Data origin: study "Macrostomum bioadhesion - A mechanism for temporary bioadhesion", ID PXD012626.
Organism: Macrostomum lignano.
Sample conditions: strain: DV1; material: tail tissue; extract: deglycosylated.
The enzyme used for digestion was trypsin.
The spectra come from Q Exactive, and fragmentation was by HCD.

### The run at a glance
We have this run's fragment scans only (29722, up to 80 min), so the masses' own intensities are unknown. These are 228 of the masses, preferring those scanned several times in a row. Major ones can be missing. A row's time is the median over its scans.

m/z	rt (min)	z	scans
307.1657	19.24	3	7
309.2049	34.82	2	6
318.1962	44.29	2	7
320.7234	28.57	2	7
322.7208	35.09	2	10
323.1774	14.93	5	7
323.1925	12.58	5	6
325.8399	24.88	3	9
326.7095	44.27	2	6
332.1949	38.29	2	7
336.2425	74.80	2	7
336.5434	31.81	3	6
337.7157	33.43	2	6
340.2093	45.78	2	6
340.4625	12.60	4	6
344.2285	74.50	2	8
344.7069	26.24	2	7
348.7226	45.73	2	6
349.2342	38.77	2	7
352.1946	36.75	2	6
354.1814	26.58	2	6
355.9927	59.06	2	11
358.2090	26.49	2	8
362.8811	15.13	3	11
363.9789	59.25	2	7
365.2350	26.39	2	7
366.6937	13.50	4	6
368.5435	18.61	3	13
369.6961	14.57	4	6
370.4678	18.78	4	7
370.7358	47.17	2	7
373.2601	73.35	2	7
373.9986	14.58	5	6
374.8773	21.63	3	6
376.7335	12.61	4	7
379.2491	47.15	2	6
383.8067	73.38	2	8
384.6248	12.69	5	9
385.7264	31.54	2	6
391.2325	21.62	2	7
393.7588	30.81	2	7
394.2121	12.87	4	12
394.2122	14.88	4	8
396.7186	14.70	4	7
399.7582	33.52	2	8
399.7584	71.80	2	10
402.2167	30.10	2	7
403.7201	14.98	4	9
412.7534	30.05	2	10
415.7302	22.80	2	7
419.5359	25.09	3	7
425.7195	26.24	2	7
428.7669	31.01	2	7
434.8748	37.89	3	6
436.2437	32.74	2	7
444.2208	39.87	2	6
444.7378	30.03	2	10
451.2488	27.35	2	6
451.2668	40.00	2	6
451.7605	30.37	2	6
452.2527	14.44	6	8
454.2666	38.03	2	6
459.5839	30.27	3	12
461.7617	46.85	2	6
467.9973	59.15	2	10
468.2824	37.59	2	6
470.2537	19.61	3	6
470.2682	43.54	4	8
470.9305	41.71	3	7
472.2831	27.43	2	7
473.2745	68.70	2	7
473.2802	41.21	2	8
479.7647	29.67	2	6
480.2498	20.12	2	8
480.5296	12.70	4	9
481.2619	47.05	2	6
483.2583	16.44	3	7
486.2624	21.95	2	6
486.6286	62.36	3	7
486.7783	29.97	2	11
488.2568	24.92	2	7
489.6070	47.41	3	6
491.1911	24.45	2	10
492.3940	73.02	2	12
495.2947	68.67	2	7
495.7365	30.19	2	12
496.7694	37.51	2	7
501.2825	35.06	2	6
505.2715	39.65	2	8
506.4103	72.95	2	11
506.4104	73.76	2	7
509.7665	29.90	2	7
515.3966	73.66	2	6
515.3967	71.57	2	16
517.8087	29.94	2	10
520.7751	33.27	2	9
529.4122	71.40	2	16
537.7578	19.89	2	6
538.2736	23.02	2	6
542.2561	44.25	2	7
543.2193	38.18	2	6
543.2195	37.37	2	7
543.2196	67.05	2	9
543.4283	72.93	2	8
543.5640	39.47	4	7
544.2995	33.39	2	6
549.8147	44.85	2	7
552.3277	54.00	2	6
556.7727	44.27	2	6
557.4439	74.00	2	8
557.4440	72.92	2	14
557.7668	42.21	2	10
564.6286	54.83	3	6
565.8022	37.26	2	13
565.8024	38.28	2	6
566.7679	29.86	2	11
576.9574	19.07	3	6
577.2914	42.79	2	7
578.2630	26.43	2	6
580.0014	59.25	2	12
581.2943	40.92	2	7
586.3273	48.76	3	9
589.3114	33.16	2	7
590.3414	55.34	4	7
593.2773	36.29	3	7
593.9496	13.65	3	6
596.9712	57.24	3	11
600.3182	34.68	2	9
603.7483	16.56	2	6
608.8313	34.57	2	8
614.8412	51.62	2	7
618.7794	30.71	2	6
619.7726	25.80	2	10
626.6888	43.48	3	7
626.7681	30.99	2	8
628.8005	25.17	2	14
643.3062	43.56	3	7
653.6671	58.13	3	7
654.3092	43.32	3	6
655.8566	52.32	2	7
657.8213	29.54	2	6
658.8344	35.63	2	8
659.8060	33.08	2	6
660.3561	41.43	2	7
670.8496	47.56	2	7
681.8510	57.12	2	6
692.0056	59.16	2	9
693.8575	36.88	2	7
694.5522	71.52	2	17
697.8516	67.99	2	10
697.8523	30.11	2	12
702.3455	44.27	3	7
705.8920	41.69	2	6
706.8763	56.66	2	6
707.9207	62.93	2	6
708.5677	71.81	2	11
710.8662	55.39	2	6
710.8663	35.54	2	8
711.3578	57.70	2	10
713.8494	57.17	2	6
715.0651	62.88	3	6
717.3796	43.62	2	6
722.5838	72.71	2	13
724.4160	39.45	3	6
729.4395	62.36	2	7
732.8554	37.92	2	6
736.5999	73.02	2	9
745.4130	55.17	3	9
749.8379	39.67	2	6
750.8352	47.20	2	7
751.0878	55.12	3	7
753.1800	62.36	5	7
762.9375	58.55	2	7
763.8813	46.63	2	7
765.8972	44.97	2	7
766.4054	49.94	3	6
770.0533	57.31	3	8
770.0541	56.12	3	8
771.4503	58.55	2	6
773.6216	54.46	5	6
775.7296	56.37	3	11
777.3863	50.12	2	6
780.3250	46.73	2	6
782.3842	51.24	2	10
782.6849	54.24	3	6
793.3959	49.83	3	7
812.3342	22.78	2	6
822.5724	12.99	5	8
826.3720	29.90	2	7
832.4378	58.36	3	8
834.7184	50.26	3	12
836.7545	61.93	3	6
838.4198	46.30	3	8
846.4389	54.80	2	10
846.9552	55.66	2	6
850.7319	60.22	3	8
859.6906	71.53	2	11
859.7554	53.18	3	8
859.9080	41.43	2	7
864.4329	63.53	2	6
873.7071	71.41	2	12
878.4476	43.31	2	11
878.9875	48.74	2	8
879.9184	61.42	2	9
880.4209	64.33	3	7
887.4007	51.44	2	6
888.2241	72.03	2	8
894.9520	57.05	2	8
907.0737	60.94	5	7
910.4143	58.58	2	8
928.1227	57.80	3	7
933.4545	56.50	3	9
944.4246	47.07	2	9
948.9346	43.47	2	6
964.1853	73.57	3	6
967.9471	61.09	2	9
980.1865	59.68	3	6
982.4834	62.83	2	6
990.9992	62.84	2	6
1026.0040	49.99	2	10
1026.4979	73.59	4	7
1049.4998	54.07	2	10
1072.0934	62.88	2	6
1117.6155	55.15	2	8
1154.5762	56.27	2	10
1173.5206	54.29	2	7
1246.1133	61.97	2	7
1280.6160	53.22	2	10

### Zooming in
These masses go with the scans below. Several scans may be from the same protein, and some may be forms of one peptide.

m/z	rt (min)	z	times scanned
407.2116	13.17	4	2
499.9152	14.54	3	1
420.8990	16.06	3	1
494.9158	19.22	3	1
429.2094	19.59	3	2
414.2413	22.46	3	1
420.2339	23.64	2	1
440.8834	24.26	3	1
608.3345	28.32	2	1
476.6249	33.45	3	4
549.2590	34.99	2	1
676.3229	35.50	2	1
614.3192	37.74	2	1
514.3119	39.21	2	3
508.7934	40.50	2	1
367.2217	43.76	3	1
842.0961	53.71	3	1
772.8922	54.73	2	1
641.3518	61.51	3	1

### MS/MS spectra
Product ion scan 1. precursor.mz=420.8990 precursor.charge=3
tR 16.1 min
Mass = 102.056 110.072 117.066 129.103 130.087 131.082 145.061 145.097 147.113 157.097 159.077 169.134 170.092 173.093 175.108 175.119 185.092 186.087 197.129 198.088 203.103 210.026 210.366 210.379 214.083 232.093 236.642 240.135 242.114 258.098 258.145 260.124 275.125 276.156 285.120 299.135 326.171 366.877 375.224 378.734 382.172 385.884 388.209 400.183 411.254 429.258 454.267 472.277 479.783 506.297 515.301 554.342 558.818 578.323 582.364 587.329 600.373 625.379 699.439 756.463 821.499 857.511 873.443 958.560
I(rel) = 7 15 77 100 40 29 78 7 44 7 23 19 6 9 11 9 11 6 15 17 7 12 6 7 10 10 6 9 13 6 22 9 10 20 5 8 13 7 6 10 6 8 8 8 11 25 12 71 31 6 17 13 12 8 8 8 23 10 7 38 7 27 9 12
Peak assignments:
m/z 147.113: y1 +K
m/z 276.156: y2 +E
m/z 375.224: y3 +V
m/z 472.277: y4 +P
m/z 236.642: y4++
m/z 600.373: y5 +K
m/z 699.439: y6 +V
m/z 756.463: y7 +G
m/z 378.734: y7++
m/z 857.511: y8 +T
m/z 429.258: y8++
m/z 958.560: y9 +T
m/z 479.783: y9++
m/z 515.301: y10++ +A
m/z 558.818: y11++ +S
m/z 587.329: y12++ +G
m/z 145.061: b2 +SG
m/z 232.093: b3 +S
m/z 129.103: y1-H2O
m/z 130.087: y1-NH3
m/z 258.145: y2-H2O
m/z 454.267: y4-H2O
m/z 582.364: y5-H2O
m/z 506.297: y10-H2O++
m/z 578.323: y12-H2O++
m/z 214.083: b3-H2O
m/z 285.120: b4-H2O
m/z 117.066: a2
m/z 131.082: int SA-CO
m/z 145.097: int AT-CO
m/z 157.097: int GV
m/z 159.077: int SA
m/z 169.134: int PV-CO
m/z 173.093: int AT
m/z 175.108: int TT-CO
m/z 185.092: int TT-H2O
m/z 197.129: int PV
m/z 203.103: int TT
m/z 242.114: int SAT-H2O
m/z 260.124: int SAT
m/z 326.171: int PVE
m/z 102.056: imm(E)
Top candidate: SGSATTGVKPVEK [near certain, 99%]
Protein: Hyaluronan/mRNA-binding protein domain-containing protein (BOX15_Mlig004654g3, A0A267DJ26)

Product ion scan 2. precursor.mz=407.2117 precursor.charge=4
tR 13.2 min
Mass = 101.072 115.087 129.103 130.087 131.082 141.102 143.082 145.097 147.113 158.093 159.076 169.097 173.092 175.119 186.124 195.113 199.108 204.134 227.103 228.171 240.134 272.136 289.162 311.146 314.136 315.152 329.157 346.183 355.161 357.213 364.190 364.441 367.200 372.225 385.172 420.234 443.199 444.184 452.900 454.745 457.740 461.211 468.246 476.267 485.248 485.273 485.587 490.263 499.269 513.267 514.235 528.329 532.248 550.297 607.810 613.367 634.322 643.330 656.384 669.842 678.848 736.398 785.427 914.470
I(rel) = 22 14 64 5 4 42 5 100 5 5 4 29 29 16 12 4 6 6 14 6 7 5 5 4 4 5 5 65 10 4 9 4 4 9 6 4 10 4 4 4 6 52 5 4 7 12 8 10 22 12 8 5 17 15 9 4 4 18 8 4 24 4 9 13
Peak assignments:
m/z 175.119: y1 +R
m/z 289.162: y2 +N
m/z 346.183: y3 +G
m/z 461.211: y4 +D
m/z 532.248: y5 +A
m/z 315.152: y6++ +P
m/z 228.171: b2 +KV
m/z 357.213: b3 +E
m/z 485.273: b4 +Q
m/z 613.367: b5 +K
m/z 420.234: b7++ +PE
m/z 499.269: b9++ +SA
m/z 158.093: y1-NH3
m/z 272.136: y2-NH3
m/z 329.157: y3-NH3
m/z 443.199: y4-H2O
m/z 444.184: y4-NH3
m/z 514.235: y5-H2O
m/z 468.246: b4-NH3
m/z 454.745: b8-H2O++
m/z 490.263: b9-H2O++
m/z 240.134: int APA
m/z 314.136: int PES
m/z 355.161: int APAD
m/z 385.172: int PESA
m/z 101.072: imm(Q)
Top candidate: KVEQKPESAPADGNR [near certain, 99%]
Protein: Hyaluronan/mRNA-binding protein domain-containing protein (BOX15_Mlig004654g3, A0A267DJ26)

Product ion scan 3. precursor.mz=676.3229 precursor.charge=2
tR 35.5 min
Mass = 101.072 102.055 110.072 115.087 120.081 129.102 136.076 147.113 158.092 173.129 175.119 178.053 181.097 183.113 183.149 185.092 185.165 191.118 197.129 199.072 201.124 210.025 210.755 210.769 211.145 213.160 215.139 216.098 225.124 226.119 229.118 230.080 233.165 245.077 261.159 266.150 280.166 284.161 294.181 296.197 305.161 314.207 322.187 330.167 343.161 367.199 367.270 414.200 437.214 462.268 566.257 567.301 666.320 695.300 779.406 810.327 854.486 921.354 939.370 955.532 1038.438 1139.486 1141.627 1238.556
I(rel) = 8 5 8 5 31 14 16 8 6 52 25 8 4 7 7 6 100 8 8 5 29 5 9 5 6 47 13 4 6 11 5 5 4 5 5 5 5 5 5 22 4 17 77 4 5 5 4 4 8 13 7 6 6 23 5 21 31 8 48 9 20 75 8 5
Peak assignments:
m/z 175.119: y1 +R
m/z 322.187: y2 +F
m/z 437.214: y3 +D
m/z 566.257: y4 +E
m/z 695.300: y5 +E
m/z 810.327: y6 +D
m/z 939.370: y7 +E
m/z 1038.438: y8 +V
m/z 1139.486: y9 +T
m/z 1238.556: y10 +V
m/z 213.160: b2 +IV
m/z 314.207: b3 +T
m/z 158.092: y1-NH3
m/z 305.161: y2-NH3
m/z 921.354: y7-H2O
m/z 296.197: b3-H2O
m/z 185.165: a2
m/z 173.129: int VT-CO
m/z 183.113: int VT-H2O
m/z 201.124: int VT
m/z 229.118: int VE
m/z 245.077: int ED
m/z 330.167: int TVE
m/z 102.055: imm(E)
m/z 120.081: imm(F)
Top candidate: IVTVEDEEDFR [near certain, 99%]
Protein: Serine-rich adhesin for platelets (A0A1I8HFG1)

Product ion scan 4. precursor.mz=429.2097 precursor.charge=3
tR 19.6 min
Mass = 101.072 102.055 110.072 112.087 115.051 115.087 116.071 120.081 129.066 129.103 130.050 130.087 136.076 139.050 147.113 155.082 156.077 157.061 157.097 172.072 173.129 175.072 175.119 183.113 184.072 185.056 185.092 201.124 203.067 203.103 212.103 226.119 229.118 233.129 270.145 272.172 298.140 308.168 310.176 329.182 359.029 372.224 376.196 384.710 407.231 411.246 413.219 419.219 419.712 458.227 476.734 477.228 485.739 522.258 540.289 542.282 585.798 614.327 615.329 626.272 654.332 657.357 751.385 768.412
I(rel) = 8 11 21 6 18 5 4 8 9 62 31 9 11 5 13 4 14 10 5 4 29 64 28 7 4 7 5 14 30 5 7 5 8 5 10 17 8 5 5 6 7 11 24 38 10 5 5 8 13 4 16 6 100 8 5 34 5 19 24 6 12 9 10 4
Peak assignments:
m/z 175.119: y1 +R
m/z 272.172: y2 +P
m/z 768.412: y6
m/z 384.710: y6++
m/z 485.739: y8++ +DS
m/z 542.282: y9++ +L
m/z 585.798: y10++ +S
m/z 203.067: b2 +DS
m/z 411.246: y3-NH3
m/z 540.289: y4-NH3
m/z 654.332: y5-NH3
m/z 751.385: y6-NH3
m/z 376.196: y6-NH3++
m/z 419.219: y7-H2O++
m/z 419.712: y7-NH3++
m/z 476.734: y8-H2O++
m/z 477.228: y8-NH3++
m/z 185.056: b2-H2O
m/z 298.140: b3-H2O
m/z 175.072: a2
m/z 157.097: int SP-CO
m/z 173.129: int SL-CO
m/z 183.113: int SL-H2O
m/z 185.092: int SP
m/z 201.124: int SL
m/z 212.103: int PN
m/z 229.118: int LD
m/z 102.055: imm(E)
m/z 112.087: imm(R-NH3)
Top candidate: DSLDSPNERPR [near certain, 99%]
Protein: Serine-rich adhesin for platelets (A0A1I8HFG1)

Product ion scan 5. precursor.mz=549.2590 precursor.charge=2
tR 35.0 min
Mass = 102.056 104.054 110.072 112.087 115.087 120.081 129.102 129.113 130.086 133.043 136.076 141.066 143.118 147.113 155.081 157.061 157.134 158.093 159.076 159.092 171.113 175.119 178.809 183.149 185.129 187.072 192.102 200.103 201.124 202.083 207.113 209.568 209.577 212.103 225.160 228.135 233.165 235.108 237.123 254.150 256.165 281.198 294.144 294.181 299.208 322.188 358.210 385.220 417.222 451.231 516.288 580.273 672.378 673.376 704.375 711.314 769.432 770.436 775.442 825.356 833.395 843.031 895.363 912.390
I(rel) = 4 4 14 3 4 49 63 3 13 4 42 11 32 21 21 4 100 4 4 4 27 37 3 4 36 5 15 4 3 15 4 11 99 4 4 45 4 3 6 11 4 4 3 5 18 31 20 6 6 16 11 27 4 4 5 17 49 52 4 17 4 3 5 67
Peak assignments:
m/z 175.119: y1 +R
m/z 322.188: y2 +F
m/z 451.231: y3 +E
m/z 580.273: y4 +E
m/z 711.314: y5 +M
m/z 825.356: y6 +N
m/z 912.390: y7 +S
m/z 185.129: b2 +AL
m/z 158.093: y1-NH3
m/z 895.363: y7-NH3
m/z 254.150: b3-H2O
m/z 157.134: a2
m/z 102.056: imm(E)
m/z 104.054: imm(M)
m/z 112.087: imm(R-NH3)
m/z 120.081: imm(F)
m/z 129.113: imm(R)
Top candidate: ALSNMEEFR as its M+1 isotope [near certain, 99%]
Protein: DHC_N1 domain-containing protein (A0A1I8HMD7)

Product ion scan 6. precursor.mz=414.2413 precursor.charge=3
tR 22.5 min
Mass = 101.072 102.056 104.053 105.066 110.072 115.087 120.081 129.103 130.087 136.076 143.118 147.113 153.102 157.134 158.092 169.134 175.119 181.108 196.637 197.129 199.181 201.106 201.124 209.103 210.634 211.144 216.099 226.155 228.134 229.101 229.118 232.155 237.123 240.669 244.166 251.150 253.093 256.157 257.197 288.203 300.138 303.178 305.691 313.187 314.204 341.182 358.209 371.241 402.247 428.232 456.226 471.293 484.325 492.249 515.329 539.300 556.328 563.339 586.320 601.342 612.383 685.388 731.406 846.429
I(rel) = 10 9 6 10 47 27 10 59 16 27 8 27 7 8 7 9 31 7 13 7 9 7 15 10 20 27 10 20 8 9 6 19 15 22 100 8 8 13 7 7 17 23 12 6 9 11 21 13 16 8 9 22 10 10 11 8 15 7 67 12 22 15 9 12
Peak assignments:
m/z 147.113: y1 +K
m/z 244.166: y2 +P
m/z 358.209: y3 +N
m/z 471.293: y4 +L
m/z 586.320: y5 +D
m/z 685.388: y6 +V
m/z 257.197: b2 +KK
m/z 129.103: b2++
m/z 556.328: b5 +PMA
m/z 130.087: y1-NH3
m/z 226.155: y2-H2O
m/z 341.182: y3-NH3
m/z 539.300: b5-NH3
m/z 300.138: int PMA
m/z 428.232: int KPMA
m/z 104.053: imm(M)
Top candidate: KKPMAVDLNPK [near certain, 99%]
Protein: DHC_N1 domain-containing protein (A0A1I8HMD7)

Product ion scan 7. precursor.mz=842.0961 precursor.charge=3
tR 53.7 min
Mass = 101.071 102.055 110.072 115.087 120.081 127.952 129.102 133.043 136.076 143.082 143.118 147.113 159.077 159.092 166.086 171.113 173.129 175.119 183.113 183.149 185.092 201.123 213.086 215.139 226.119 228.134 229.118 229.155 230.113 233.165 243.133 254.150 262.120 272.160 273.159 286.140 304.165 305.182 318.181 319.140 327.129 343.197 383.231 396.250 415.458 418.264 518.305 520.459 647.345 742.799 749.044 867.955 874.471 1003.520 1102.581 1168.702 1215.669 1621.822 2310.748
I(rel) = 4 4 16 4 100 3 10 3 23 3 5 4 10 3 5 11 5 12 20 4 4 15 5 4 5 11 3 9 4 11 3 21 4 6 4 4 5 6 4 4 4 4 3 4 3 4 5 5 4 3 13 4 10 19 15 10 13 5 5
Peak assignments:
m/z 175.119: y1 +R
m/z 518.305: y4 +TNK
m/z 647.345: y5 +E
m/z 874.471: y7 +NL
m/z 1003.520: y8 +E
m/z 1102.581: y9 +V
m/z 1215.669: y10 +L
m/z 1621.822: y14
m/z 867.955: y15++ +L
m/z 201.123: b2 +LS
m/z 272.160: b3 +A
m/z 343.197: b4 +A
m/z 183.113: b2-H2O
m/z 254.150: b3-H2O
m/z 173.129: a2
m/z 115.087: int AA-CO
m/z 143.082: int AA
m/z 143.118: int LG-CO
m/z 159.077: int SA
m/z 171.113: int LG
m/z 215.139: int LE-CO
m/z 228.134: int NL
m/z 229.118: int VE
m/z 230.113: int SAA
m/z 243.133: int LE
m/z 262.120: int NF
m/z 286.140: int LGD
m/z 318.181: int FLG
m/z 319.140: int GNF
m/z 102.055: imm(E)
m/z 120.081: imm(F)
m/z 136.076: imm(Y)
Top candidate: LSAAEGNFLGDYALVENLETNKR [near certain, 99%]
Protein: DHC_N1 domain-containing protein (A0A1I8HMD7)

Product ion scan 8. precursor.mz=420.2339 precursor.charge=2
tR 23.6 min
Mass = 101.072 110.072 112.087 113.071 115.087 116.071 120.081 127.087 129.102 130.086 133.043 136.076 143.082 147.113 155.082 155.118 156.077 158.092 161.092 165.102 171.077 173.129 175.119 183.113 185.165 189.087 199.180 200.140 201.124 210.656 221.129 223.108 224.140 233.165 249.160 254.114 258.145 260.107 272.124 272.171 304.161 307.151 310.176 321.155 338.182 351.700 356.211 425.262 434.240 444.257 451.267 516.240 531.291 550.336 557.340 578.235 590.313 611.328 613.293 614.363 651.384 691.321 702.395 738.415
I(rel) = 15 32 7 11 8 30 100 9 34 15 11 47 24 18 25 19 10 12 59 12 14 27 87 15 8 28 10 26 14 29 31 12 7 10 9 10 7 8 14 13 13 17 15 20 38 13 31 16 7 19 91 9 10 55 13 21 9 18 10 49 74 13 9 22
Peak assignments:
m/z 175.119: y1 +R
m/z 338.182: y2 +Y
m/z 451.267: y3 +I
m/z 550.336: y4 +V
m/z 651.384: y5 +T
m/z 738.415: y6 +S
m/z 189.087: b2 +TS
m/z 158.092: y1-NH3
m/z 321.155: y2-NH3
m/z 434.240: y3-NH3
m/z 171.077: b2-H2O
m/z 272.124: b3-H2O
m/z 161.092: a2
m/z 112.087: imm(R-NH3)
m/z 136.076: imm(Y)
Top candidate: TSTVIYR [near certain, 98%]
Protein: Serine-rich adhesin for platelets (A0A1I8HFG1)

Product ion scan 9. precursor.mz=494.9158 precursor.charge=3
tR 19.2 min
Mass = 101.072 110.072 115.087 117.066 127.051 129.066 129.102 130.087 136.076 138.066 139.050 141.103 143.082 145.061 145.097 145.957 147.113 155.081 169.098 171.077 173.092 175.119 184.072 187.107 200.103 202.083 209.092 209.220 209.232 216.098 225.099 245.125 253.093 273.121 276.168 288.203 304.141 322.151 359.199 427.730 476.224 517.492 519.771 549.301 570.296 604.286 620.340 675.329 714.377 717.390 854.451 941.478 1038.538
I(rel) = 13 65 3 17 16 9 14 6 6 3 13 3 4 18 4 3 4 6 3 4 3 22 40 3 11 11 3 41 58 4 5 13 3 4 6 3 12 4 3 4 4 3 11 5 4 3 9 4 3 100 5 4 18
Peak assignments:
m/z 175.119: y1 +R
m/z 549.301: y5
m/z 620.340: y6 +A
m/z 717.390: y7 +P
m/z 359.199: y7++
m/z 854.451: y8 +H
m/z 427.730: y8++
m/z 941.478: y9 +S
m/z 1038.538: y10 +P
m/z 519.771: y10++
m/z 570.296: y11++ +T
m/z 145.061: b2 +GS
m/z 202.083: b3 +G
m/z 273.121: b4 +A
m/z 245.125: y2-NH3
m/z 127.051: b2-H2O
m/z 184.072: b3-H2O
m/z 117.066: a2
m/z 101.072: int GA-CO
m/z 115.087: int AA-CO
m/z 129.066: int GA
m/z 141.103: int PA-CO
m/z 143.082: int AA
m/z 145.097: int AT-CO
m/z 155.081: int AT-H2O
m/z 169.098: int PA
m/z 173.092: int AT
m/z 200.103: int GAA
m/z 216.098: int SGA
m/z 225.099: int SH
m/z 304.141: int PSH-H2O
m/z 322.151: int PSH
m/z 110.072: imm(H)
Top candidate: GSGAATPSHPASSLSR [near certain, 99%]
Protein: Serine-rich adhesin for platelets (A0A1I8HFG1)

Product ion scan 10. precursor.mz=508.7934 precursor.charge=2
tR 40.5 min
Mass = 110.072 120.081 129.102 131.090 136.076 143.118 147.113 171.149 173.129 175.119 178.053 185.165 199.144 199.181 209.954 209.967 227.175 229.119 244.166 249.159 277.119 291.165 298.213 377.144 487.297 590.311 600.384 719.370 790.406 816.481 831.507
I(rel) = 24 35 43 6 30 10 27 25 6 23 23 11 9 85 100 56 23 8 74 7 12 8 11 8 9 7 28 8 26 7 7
Peak assignments:
m/z 147.113: y1 +K
m/z 244.166: y2 +P
m/z 719.370: y6
m/z 790.406: y7 +A
m/z 227.175: b2 +LI
m/z 298.213: b3 +A
m/z 129.102: y1-H2O
m/z 199.181: a2
m/z 377.144: int NFD
m/z 120.081: imm(F)
Top candidate: LIAVNFDPK [likely, 65%]
Protein: DHC_N1 domain-containing protein (A0A1I8HMD7), if the peptide is right

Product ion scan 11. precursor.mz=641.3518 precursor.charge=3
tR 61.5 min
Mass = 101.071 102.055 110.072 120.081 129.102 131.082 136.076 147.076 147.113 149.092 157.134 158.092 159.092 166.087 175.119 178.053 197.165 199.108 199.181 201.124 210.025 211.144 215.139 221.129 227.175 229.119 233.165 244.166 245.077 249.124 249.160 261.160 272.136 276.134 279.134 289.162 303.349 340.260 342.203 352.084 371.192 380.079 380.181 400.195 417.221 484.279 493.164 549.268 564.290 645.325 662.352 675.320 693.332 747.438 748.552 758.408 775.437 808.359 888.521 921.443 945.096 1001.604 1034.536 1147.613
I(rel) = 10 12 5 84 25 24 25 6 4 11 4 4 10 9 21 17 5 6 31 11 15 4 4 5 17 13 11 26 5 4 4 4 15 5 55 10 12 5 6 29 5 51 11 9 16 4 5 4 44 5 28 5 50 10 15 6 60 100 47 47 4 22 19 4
Peak assignments:
m/z 175.119: y1 +R
m/z 289.162: y2 +N
m/z 417.221: y3 +Q
m/z 564.290: y4 +F
m/z 693.332: y5 +E
m/z 808.359: y6 +D
m/z 921.443: y7 +L
m/z 1034.536: y8 +L
m/z 1147.613: y9 +I
m/z 549.268: b4
m/z 662.352: b5 +L
m/z 775.437: b6 +L
m/z 888.521: b7 +I
m/z 1001.604: b8 +L
m/z 158.092: y1-NH3
m/z 272.136: y2-NH3
m/z 400.195: y3-NH3
m/z 675.320: y5-H2O
m/z 645.325: b5-NH3
m/z 758.408: b6-NH3
m/z 747.438: a6
m/z 199.181: int LL-CO
m/z 201.124: int LD-CO
m/z 227.175: int LL
m/z 229.119: int LD
m/z 245.077: int DE
m/z 276.134: int FQ
m/z 340.260: int LLI
m/z 342.203: int LLD
m/z 371.192: int EQL
m/z 484.279: int EQLL
m/z 101.071: imm(Q)
m/z 102.055: imm(E)
m/z 120.081: imm(F)
m/z 136.076: imm(Y)
Top candidate: KYEQLLILLDEFQNR [near certain, 99%]
Protein: DHC_N1 domain-containing protein (A0A1I8HMD7)

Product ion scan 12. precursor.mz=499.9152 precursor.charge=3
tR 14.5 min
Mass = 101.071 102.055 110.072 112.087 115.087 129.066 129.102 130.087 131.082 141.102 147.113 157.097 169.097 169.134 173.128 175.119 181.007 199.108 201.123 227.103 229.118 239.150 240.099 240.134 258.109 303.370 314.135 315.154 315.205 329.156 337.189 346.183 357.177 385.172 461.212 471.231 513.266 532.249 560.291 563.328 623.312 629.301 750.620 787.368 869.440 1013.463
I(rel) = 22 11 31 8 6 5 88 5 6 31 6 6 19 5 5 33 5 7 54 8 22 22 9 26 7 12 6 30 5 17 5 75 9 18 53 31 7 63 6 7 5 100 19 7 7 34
Compared with scan 2, this peptide measures about 128.09 Da lighter. The peaks in common include that scan's y1, y3, y4, y5 and y6++. Shifted by that mass: scan 2's b3 to 229.118 (b2 here), b4 to 357.177 (b3 here).
Peak assignments:
m/z 175.119: y1 +R
m/z 346.183: y3 +GN
m/z 461.212: y4 +D
m/z 532.249: y5 +A
m/z 629.301: y6 +P
m/z 315.154: y6++
m/z 787.368: y8 +SA
m/z 1013.463: y10 +PE
m/z 229.118: b2 +VE
m/z 357.177: b3 +Q
m/z 869.440: b8
m/z 329.156: y3-NH3
m/z 201.123: a2
m/z 141.102: int AP-CO
m/z 169.097: int AP
m/z 199.108: int PE-CO
m/z 227.103: int PE
m/z 240.099: int EQ-H2O
m/z 240.134: int APA
m/z 258.109: int EQ
m/z 314.135: int PES
m/z 385.172: int PESA
m/z 101.071: imm(Q)
m/z 102.055: imm(E)
m/z 112.087: imm(R-NH3)
Top candidate: VEQKPESAPADGNR [near certain, 99%]
Protein: Hyaluronan/mRNA-binding protein domain-containing protein (BOX15_Mlig004654g3, A0A267DJ26)

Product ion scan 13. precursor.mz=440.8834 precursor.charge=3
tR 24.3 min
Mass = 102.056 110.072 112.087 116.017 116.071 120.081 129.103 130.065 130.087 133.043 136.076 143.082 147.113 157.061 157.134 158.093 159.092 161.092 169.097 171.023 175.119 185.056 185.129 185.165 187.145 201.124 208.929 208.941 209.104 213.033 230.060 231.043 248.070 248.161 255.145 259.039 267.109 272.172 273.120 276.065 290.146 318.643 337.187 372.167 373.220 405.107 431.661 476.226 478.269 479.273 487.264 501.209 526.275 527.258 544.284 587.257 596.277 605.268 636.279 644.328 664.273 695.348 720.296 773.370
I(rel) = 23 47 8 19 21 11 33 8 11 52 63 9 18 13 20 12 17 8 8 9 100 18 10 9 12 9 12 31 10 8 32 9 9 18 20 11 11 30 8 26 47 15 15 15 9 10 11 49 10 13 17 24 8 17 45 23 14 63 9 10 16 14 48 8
Peak assignments:
m/z 175.119: y1 +R
m/z 272.172: y2 +P
m/z 373.220: y3 +T
m/z 487.264: y4 +N
m/z 544.284: y5 +G
m/z 372.167: b3 +YAH
m/z 501.209: b4 +E
m/z 664.273: b5 +Y
m/z 158.093: y1-NH3
m/z 255.145: y2-NH3
m/z 526.275: y5-H2O
m/z 527.258: y5-NH3
m/z 636.279: a5
m/z 273.120: int GNT
m/z 102.056: imm(E)
m/z 110.072: imm(H)
m/z 112.087: imm(R-NH3)
m/z 136.076: imm(Y)
Top candidate: YAHEYLGNTPR [near certain, 99%]
Protein: DHC_N1 domain-containing protein (A0A1I8HMD7)

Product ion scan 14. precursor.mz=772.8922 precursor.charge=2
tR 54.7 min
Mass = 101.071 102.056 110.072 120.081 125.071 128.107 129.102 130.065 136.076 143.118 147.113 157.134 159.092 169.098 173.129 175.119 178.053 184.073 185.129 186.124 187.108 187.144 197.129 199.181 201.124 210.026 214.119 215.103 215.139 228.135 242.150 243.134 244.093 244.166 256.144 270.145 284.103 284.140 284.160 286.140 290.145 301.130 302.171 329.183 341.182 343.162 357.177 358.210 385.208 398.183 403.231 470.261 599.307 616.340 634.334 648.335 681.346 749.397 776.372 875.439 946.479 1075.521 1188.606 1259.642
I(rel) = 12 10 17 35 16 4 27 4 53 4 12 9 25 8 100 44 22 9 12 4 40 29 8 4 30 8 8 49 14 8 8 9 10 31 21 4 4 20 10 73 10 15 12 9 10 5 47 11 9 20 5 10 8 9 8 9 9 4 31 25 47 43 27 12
Peak assignments:
m/z 175.119: y1 +R
m/z 290.145: y2 +D
m/z 403.231: y3 +I
m/z 616.340: y5 +NV
m/z 776.372: y6 +C(+57.02)
m/z 875.439: y7 +V
m/z 946.479: y8 +A
m/z 1075.521: y9 +E
m/z 1188.606: y10 +L
m/z 1259.642: y11 +A
m/z 215.103: b2 +DV
m/z 286.140: b3 +A
m/z 357.177: b4 +A
m/z 470.261: b5 +L
m/z 599.307: b6 +E
m/z 187.108: a2
m/z 329.183: a4
m/z 242.150: int VAA
m/z 385.208: int AALE
m/z 102.056: imm(E)
Top candidate: DVAALEAVC(+57.02)NVIDR [near certain, 99%]
Protein: Serine-rich adhesin for platelets (A0A1I8HFG1)

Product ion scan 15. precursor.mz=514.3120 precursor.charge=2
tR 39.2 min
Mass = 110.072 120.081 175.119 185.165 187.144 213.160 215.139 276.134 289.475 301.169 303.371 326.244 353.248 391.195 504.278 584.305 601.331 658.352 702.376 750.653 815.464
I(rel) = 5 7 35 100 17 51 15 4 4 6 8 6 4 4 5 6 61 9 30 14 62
Peak assignments:
m/z 175.119: y1 +R
m/z 391.195: y3 +TD
m/z 504.278: y4 +L
m/z 601.331: y5 +P
m/z 301.169: y5++
m/z 702.376: y6 +T
m/z 815.464: y7 +I
m/z 213.160: b2 +LV
m/z 326.244: b3 +I
m/z 584.305: y5-NH3
m/z 185.165: a2
m/z 187.144: int IT-CO
m/z 215.139: int IT
Top candidate: LVITPLTDR [near certain, 99%]
Protein: DHC_N1 domain-containing protein (A0A1I8HMD7)

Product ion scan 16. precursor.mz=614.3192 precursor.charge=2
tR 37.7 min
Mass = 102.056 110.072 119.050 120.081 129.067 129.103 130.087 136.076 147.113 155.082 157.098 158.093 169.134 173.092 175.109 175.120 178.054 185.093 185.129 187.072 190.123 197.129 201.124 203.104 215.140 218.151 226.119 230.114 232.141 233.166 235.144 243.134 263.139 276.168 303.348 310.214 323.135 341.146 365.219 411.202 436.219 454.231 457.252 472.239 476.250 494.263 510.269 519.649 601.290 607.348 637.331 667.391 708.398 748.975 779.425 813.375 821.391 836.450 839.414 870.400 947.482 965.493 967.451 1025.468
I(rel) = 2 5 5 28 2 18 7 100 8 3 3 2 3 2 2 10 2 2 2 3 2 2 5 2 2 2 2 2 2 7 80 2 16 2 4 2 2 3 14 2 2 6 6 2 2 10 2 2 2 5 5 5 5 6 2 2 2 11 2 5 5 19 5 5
Peak assignments:
m/z 147.113: y1 +K
m/z 218.151: y2 +A
m/z 365.219: y3 +F
m/z 494.263: y4 +E
m/z 607.348: y5 +L
m/z 708.398: y6 +T
m/z 779.425: y7 +A
m/z 836.450: y8 +G
m/z 965.493: y9 +E
m/z 263.139: b2 +YV
m/z 129.103: y1-H2O
m/z 130.087: y1-NH3
m/z 201.124: y2-NH3
m/z 476.250: y4-H2O
m/z 947.482: y9-H2O
m/z 235.144: a2
m/z 129.067: int GA
m/z 155.082: int AT-H2O
m/z 173.092: int AT
m/z 187.072: int EG
m/z 197.129: int TL-H2O
m/z 215.140: int TL
m/z 230.114: int GAT
m/z 243.134: int LE
m/z 102.056: imm(E)
m/z 120.081: imm(F)
m/z 136.076: imm(Y)
Top candidate: YVEGATLEFAK [near certain, 99%]
Protein: DHC_N1 domain-containing protein (A0A1I8HMD7)

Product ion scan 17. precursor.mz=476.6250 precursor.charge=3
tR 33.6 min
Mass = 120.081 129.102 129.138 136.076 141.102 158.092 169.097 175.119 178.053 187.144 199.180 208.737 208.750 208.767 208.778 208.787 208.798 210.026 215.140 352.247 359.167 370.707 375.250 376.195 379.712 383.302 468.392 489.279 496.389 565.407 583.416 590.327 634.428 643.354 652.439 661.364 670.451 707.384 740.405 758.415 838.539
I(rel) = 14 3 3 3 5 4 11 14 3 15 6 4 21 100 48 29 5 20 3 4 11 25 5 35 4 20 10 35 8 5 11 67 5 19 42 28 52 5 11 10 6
Peak assignments: no assignments
Top candidate: no peptide assigned

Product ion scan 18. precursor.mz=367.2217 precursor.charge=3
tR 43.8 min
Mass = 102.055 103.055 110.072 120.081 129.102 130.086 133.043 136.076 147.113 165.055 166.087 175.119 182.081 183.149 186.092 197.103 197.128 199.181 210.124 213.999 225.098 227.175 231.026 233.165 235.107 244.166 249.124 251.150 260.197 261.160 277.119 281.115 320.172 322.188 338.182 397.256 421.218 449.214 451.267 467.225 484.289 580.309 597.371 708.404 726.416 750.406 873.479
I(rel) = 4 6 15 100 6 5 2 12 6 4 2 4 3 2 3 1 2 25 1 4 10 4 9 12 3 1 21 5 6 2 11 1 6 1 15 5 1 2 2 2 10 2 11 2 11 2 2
Peak assignments:
m/z 147.113: y1 +K
m/z 260.197: y2 +L
m/z 397.256: y3 +H
m/z 484.289: y4 +S
m/z 597.371: y5 +I
m/z 726.416: y6 +E
m/z 873.479: y7 +F
m/z 227.175: b2 +LL
m/z 129.102: y1-H2O
m/z 130.086: y1-NH3
m/z 708.404: y6-H2O
m/z 199.181: a2
m/z 197.103: int SH-CO
m/z 225.098: int SH
m/z 233.165: int LF-CO
m/z 249.124: int FE-CO
m/z 251.150: int HL
m/z 261.160: int LF
m/z 277.119: int FE
m/z 320.172: int ISH-H2O
m/z 338.182: int ISH
m/z 451.267: int ISHL
m/z 467.225: int EISH
m/z 102.055: imm(E)
m/z 110.072: imm(H)
m/z 120.081: imm(F)
Top candidate: LLFEISHLK [near certain, 98%]
Protein: DHC_N1 domain-containing protein (A0A1I8HMD7)

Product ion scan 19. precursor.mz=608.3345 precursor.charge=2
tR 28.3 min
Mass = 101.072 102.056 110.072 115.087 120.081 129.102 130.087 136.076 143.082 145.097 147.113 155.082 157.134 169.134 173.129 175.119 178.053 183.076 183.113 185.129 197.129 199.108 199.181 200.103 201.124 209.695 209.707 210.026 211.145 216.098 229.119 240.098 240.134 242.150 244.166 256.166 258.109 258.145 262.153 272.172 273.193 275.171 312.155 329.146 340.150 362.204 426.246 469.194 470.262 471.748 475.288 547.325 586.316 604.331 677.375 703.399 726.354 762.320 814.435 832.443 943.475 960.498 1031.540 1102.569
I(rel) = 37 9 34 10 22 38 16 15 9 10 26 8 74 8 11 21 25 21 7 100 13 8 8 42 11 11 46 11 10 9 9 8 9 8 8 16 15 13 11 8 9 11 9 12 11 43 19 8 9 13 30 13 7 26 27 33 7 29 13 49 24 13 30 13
Peak assignments:
m/z 147.113: y1 +K
m/z 275.171: y2 +Q
m/z 362.204: y3 +S
m/z 475.288: y4 +L
m/z 604.331: y5 +E
m/z 703.399: y6 +V
m/z 832.443: y7 +E
m/z 960.498: y8 +Q
m/z 1031.540: y9 +A
m/z 1102.569: y10 +A
m/z 185.129: b2 +LA
m/z 256.166: b3 +A
m/z 129.102: y1-H2O
m/z 130.087: y1-NH3
m/z 258.145: y2-NH3
m/z 586.316: y5-H2O
m/z 814.435: y7-H2O
m/z 943.475: y8-NH3
m/z 471.748: y8-H2O++
m/z 157.134: a2
m/z 115.087: int AA-CO
m/z 143.082: int AA
m/z 173.129: int LS-CO
m/z 183.113: int LS-H2O
m/z 200.103: int AQ
m/z 201.124: int LS
m/z 216.098: int SQ
m/z 229.119: int EV
m/z 240.098: int QE-H2O
m/z 258.109: int QE
m/z 329.146: int AQE
m/z 101.072: imm(Q)
m/z 102.056: imm(E)
Top candidate: LAAQEVELSQK [near certain, 99%]
Protein: DHC_N1 domain-containing protein (A0A1I8HMD7)

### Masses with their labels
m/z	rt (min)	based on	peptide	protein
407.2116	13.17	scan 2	KVEQKPESAPADGNR	Hyaluronan/mRNA-binding protein domain-containing protein (A0A267DJ26)
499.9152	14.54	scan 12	VEQKPESAPADGNR	Hyaluronan/mRNA-binding protein domain-containing protein (A0A267DJ26)
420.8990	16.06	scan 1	SGSATTGVKPVEK	Hyaluronan/mRNA-binding protein domain-containing protein (A0A267DJ26)
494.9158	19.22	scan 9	GSGAATPSHPASSLSR	Serine-rich adhesin for platelets (A0A1I8HFG1)
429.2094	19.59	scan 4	DSLDSPNERPR	Serine-rich adhesin for platelets (A0A1I8HFG1)
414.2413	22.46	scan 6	KKPMAVDLNPK	DHC_N1 domain-containing protein (A0A1I8HMD7)
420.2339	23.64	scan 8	TSTVIYR	Serine-rich adhesin for platelets (A0A1I8HFG1)
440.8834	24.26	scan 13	YAHEYLGNTPR	DHC_N1 domain-containing protein (A0A1I8HMD7)
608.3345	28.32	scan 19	LAAQEVELSQK	DHC_N1 domain-containing protein (A0A1I8HMD7)
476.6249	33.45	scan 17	unlabelled	-
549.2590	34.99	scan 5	ALSNMEEFR as its M+1 isotope	DHC_N1 domain-containing protein (A0A1I8HMD7)
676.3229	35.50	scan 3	IVTVEDEEDFR	Serine-rich adhesin for platelets (A0A1I8HFG1)
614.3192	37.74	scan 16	YVEGATLEFAK	DHC_N1 domain-containing protein (A0A1I8HMD7)
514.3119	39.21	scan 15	LVITPLTDR	DHC_N1 domain-containing protein (A0A1I8HMD7)
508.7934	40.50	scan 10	LIAVNFDPK (uncertain)	DHC_N1 domain-containing protein (A0A1I8HMD7), if the peptide is right
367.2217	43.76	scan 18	LLFEISHLK	DHC_N1 domain-containing protein (A0A1I8HMD7)
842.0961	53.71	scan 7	LSAAEGNFLGDYALVENLETNKR	DHC_N1 domain-containing protein (A0A1I8HMD7)
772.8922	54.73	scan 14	DVAALEAVC(+57.02)NVIDR	Serine-rich adhesin for platelets (A0A1I8HFG1)
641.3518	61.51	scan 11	KYEQLLILLDEFQNR	DHC_N1 domain-containing protein (A0A1I8HMD7)

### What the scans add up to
- Scans 1, 2 and 12: 3 peptides of Hyaluronan/mRNA-binding protein domain-containing protein (BOX15_Mlig004654g3, A0A267DJ26). These scans cover residues 64-78 and 405-417 of its 647 residues.
- Scans 3, 4, 8, 9 and 14: 5 peptides of Serine-rich adhesin for platelets (A0A1I8HFG1). These scans cover residues 158-171, 179-194, 312-322 and 477-494 of its 563 residues.
- Scans 5, 6, 7, 11, 13, 15, 16, 18 and 19: 9 peptides of DHC_N1 domain-containing protein (A0A1I8HMD7). These scans cover residues 888-902, 2087-2106, 2428-2438, 2519-2527, 3344-3354, 3884-3906, 4060-4068 and 4135-4145 of its 4262 residues. Scan 10 may belong here too.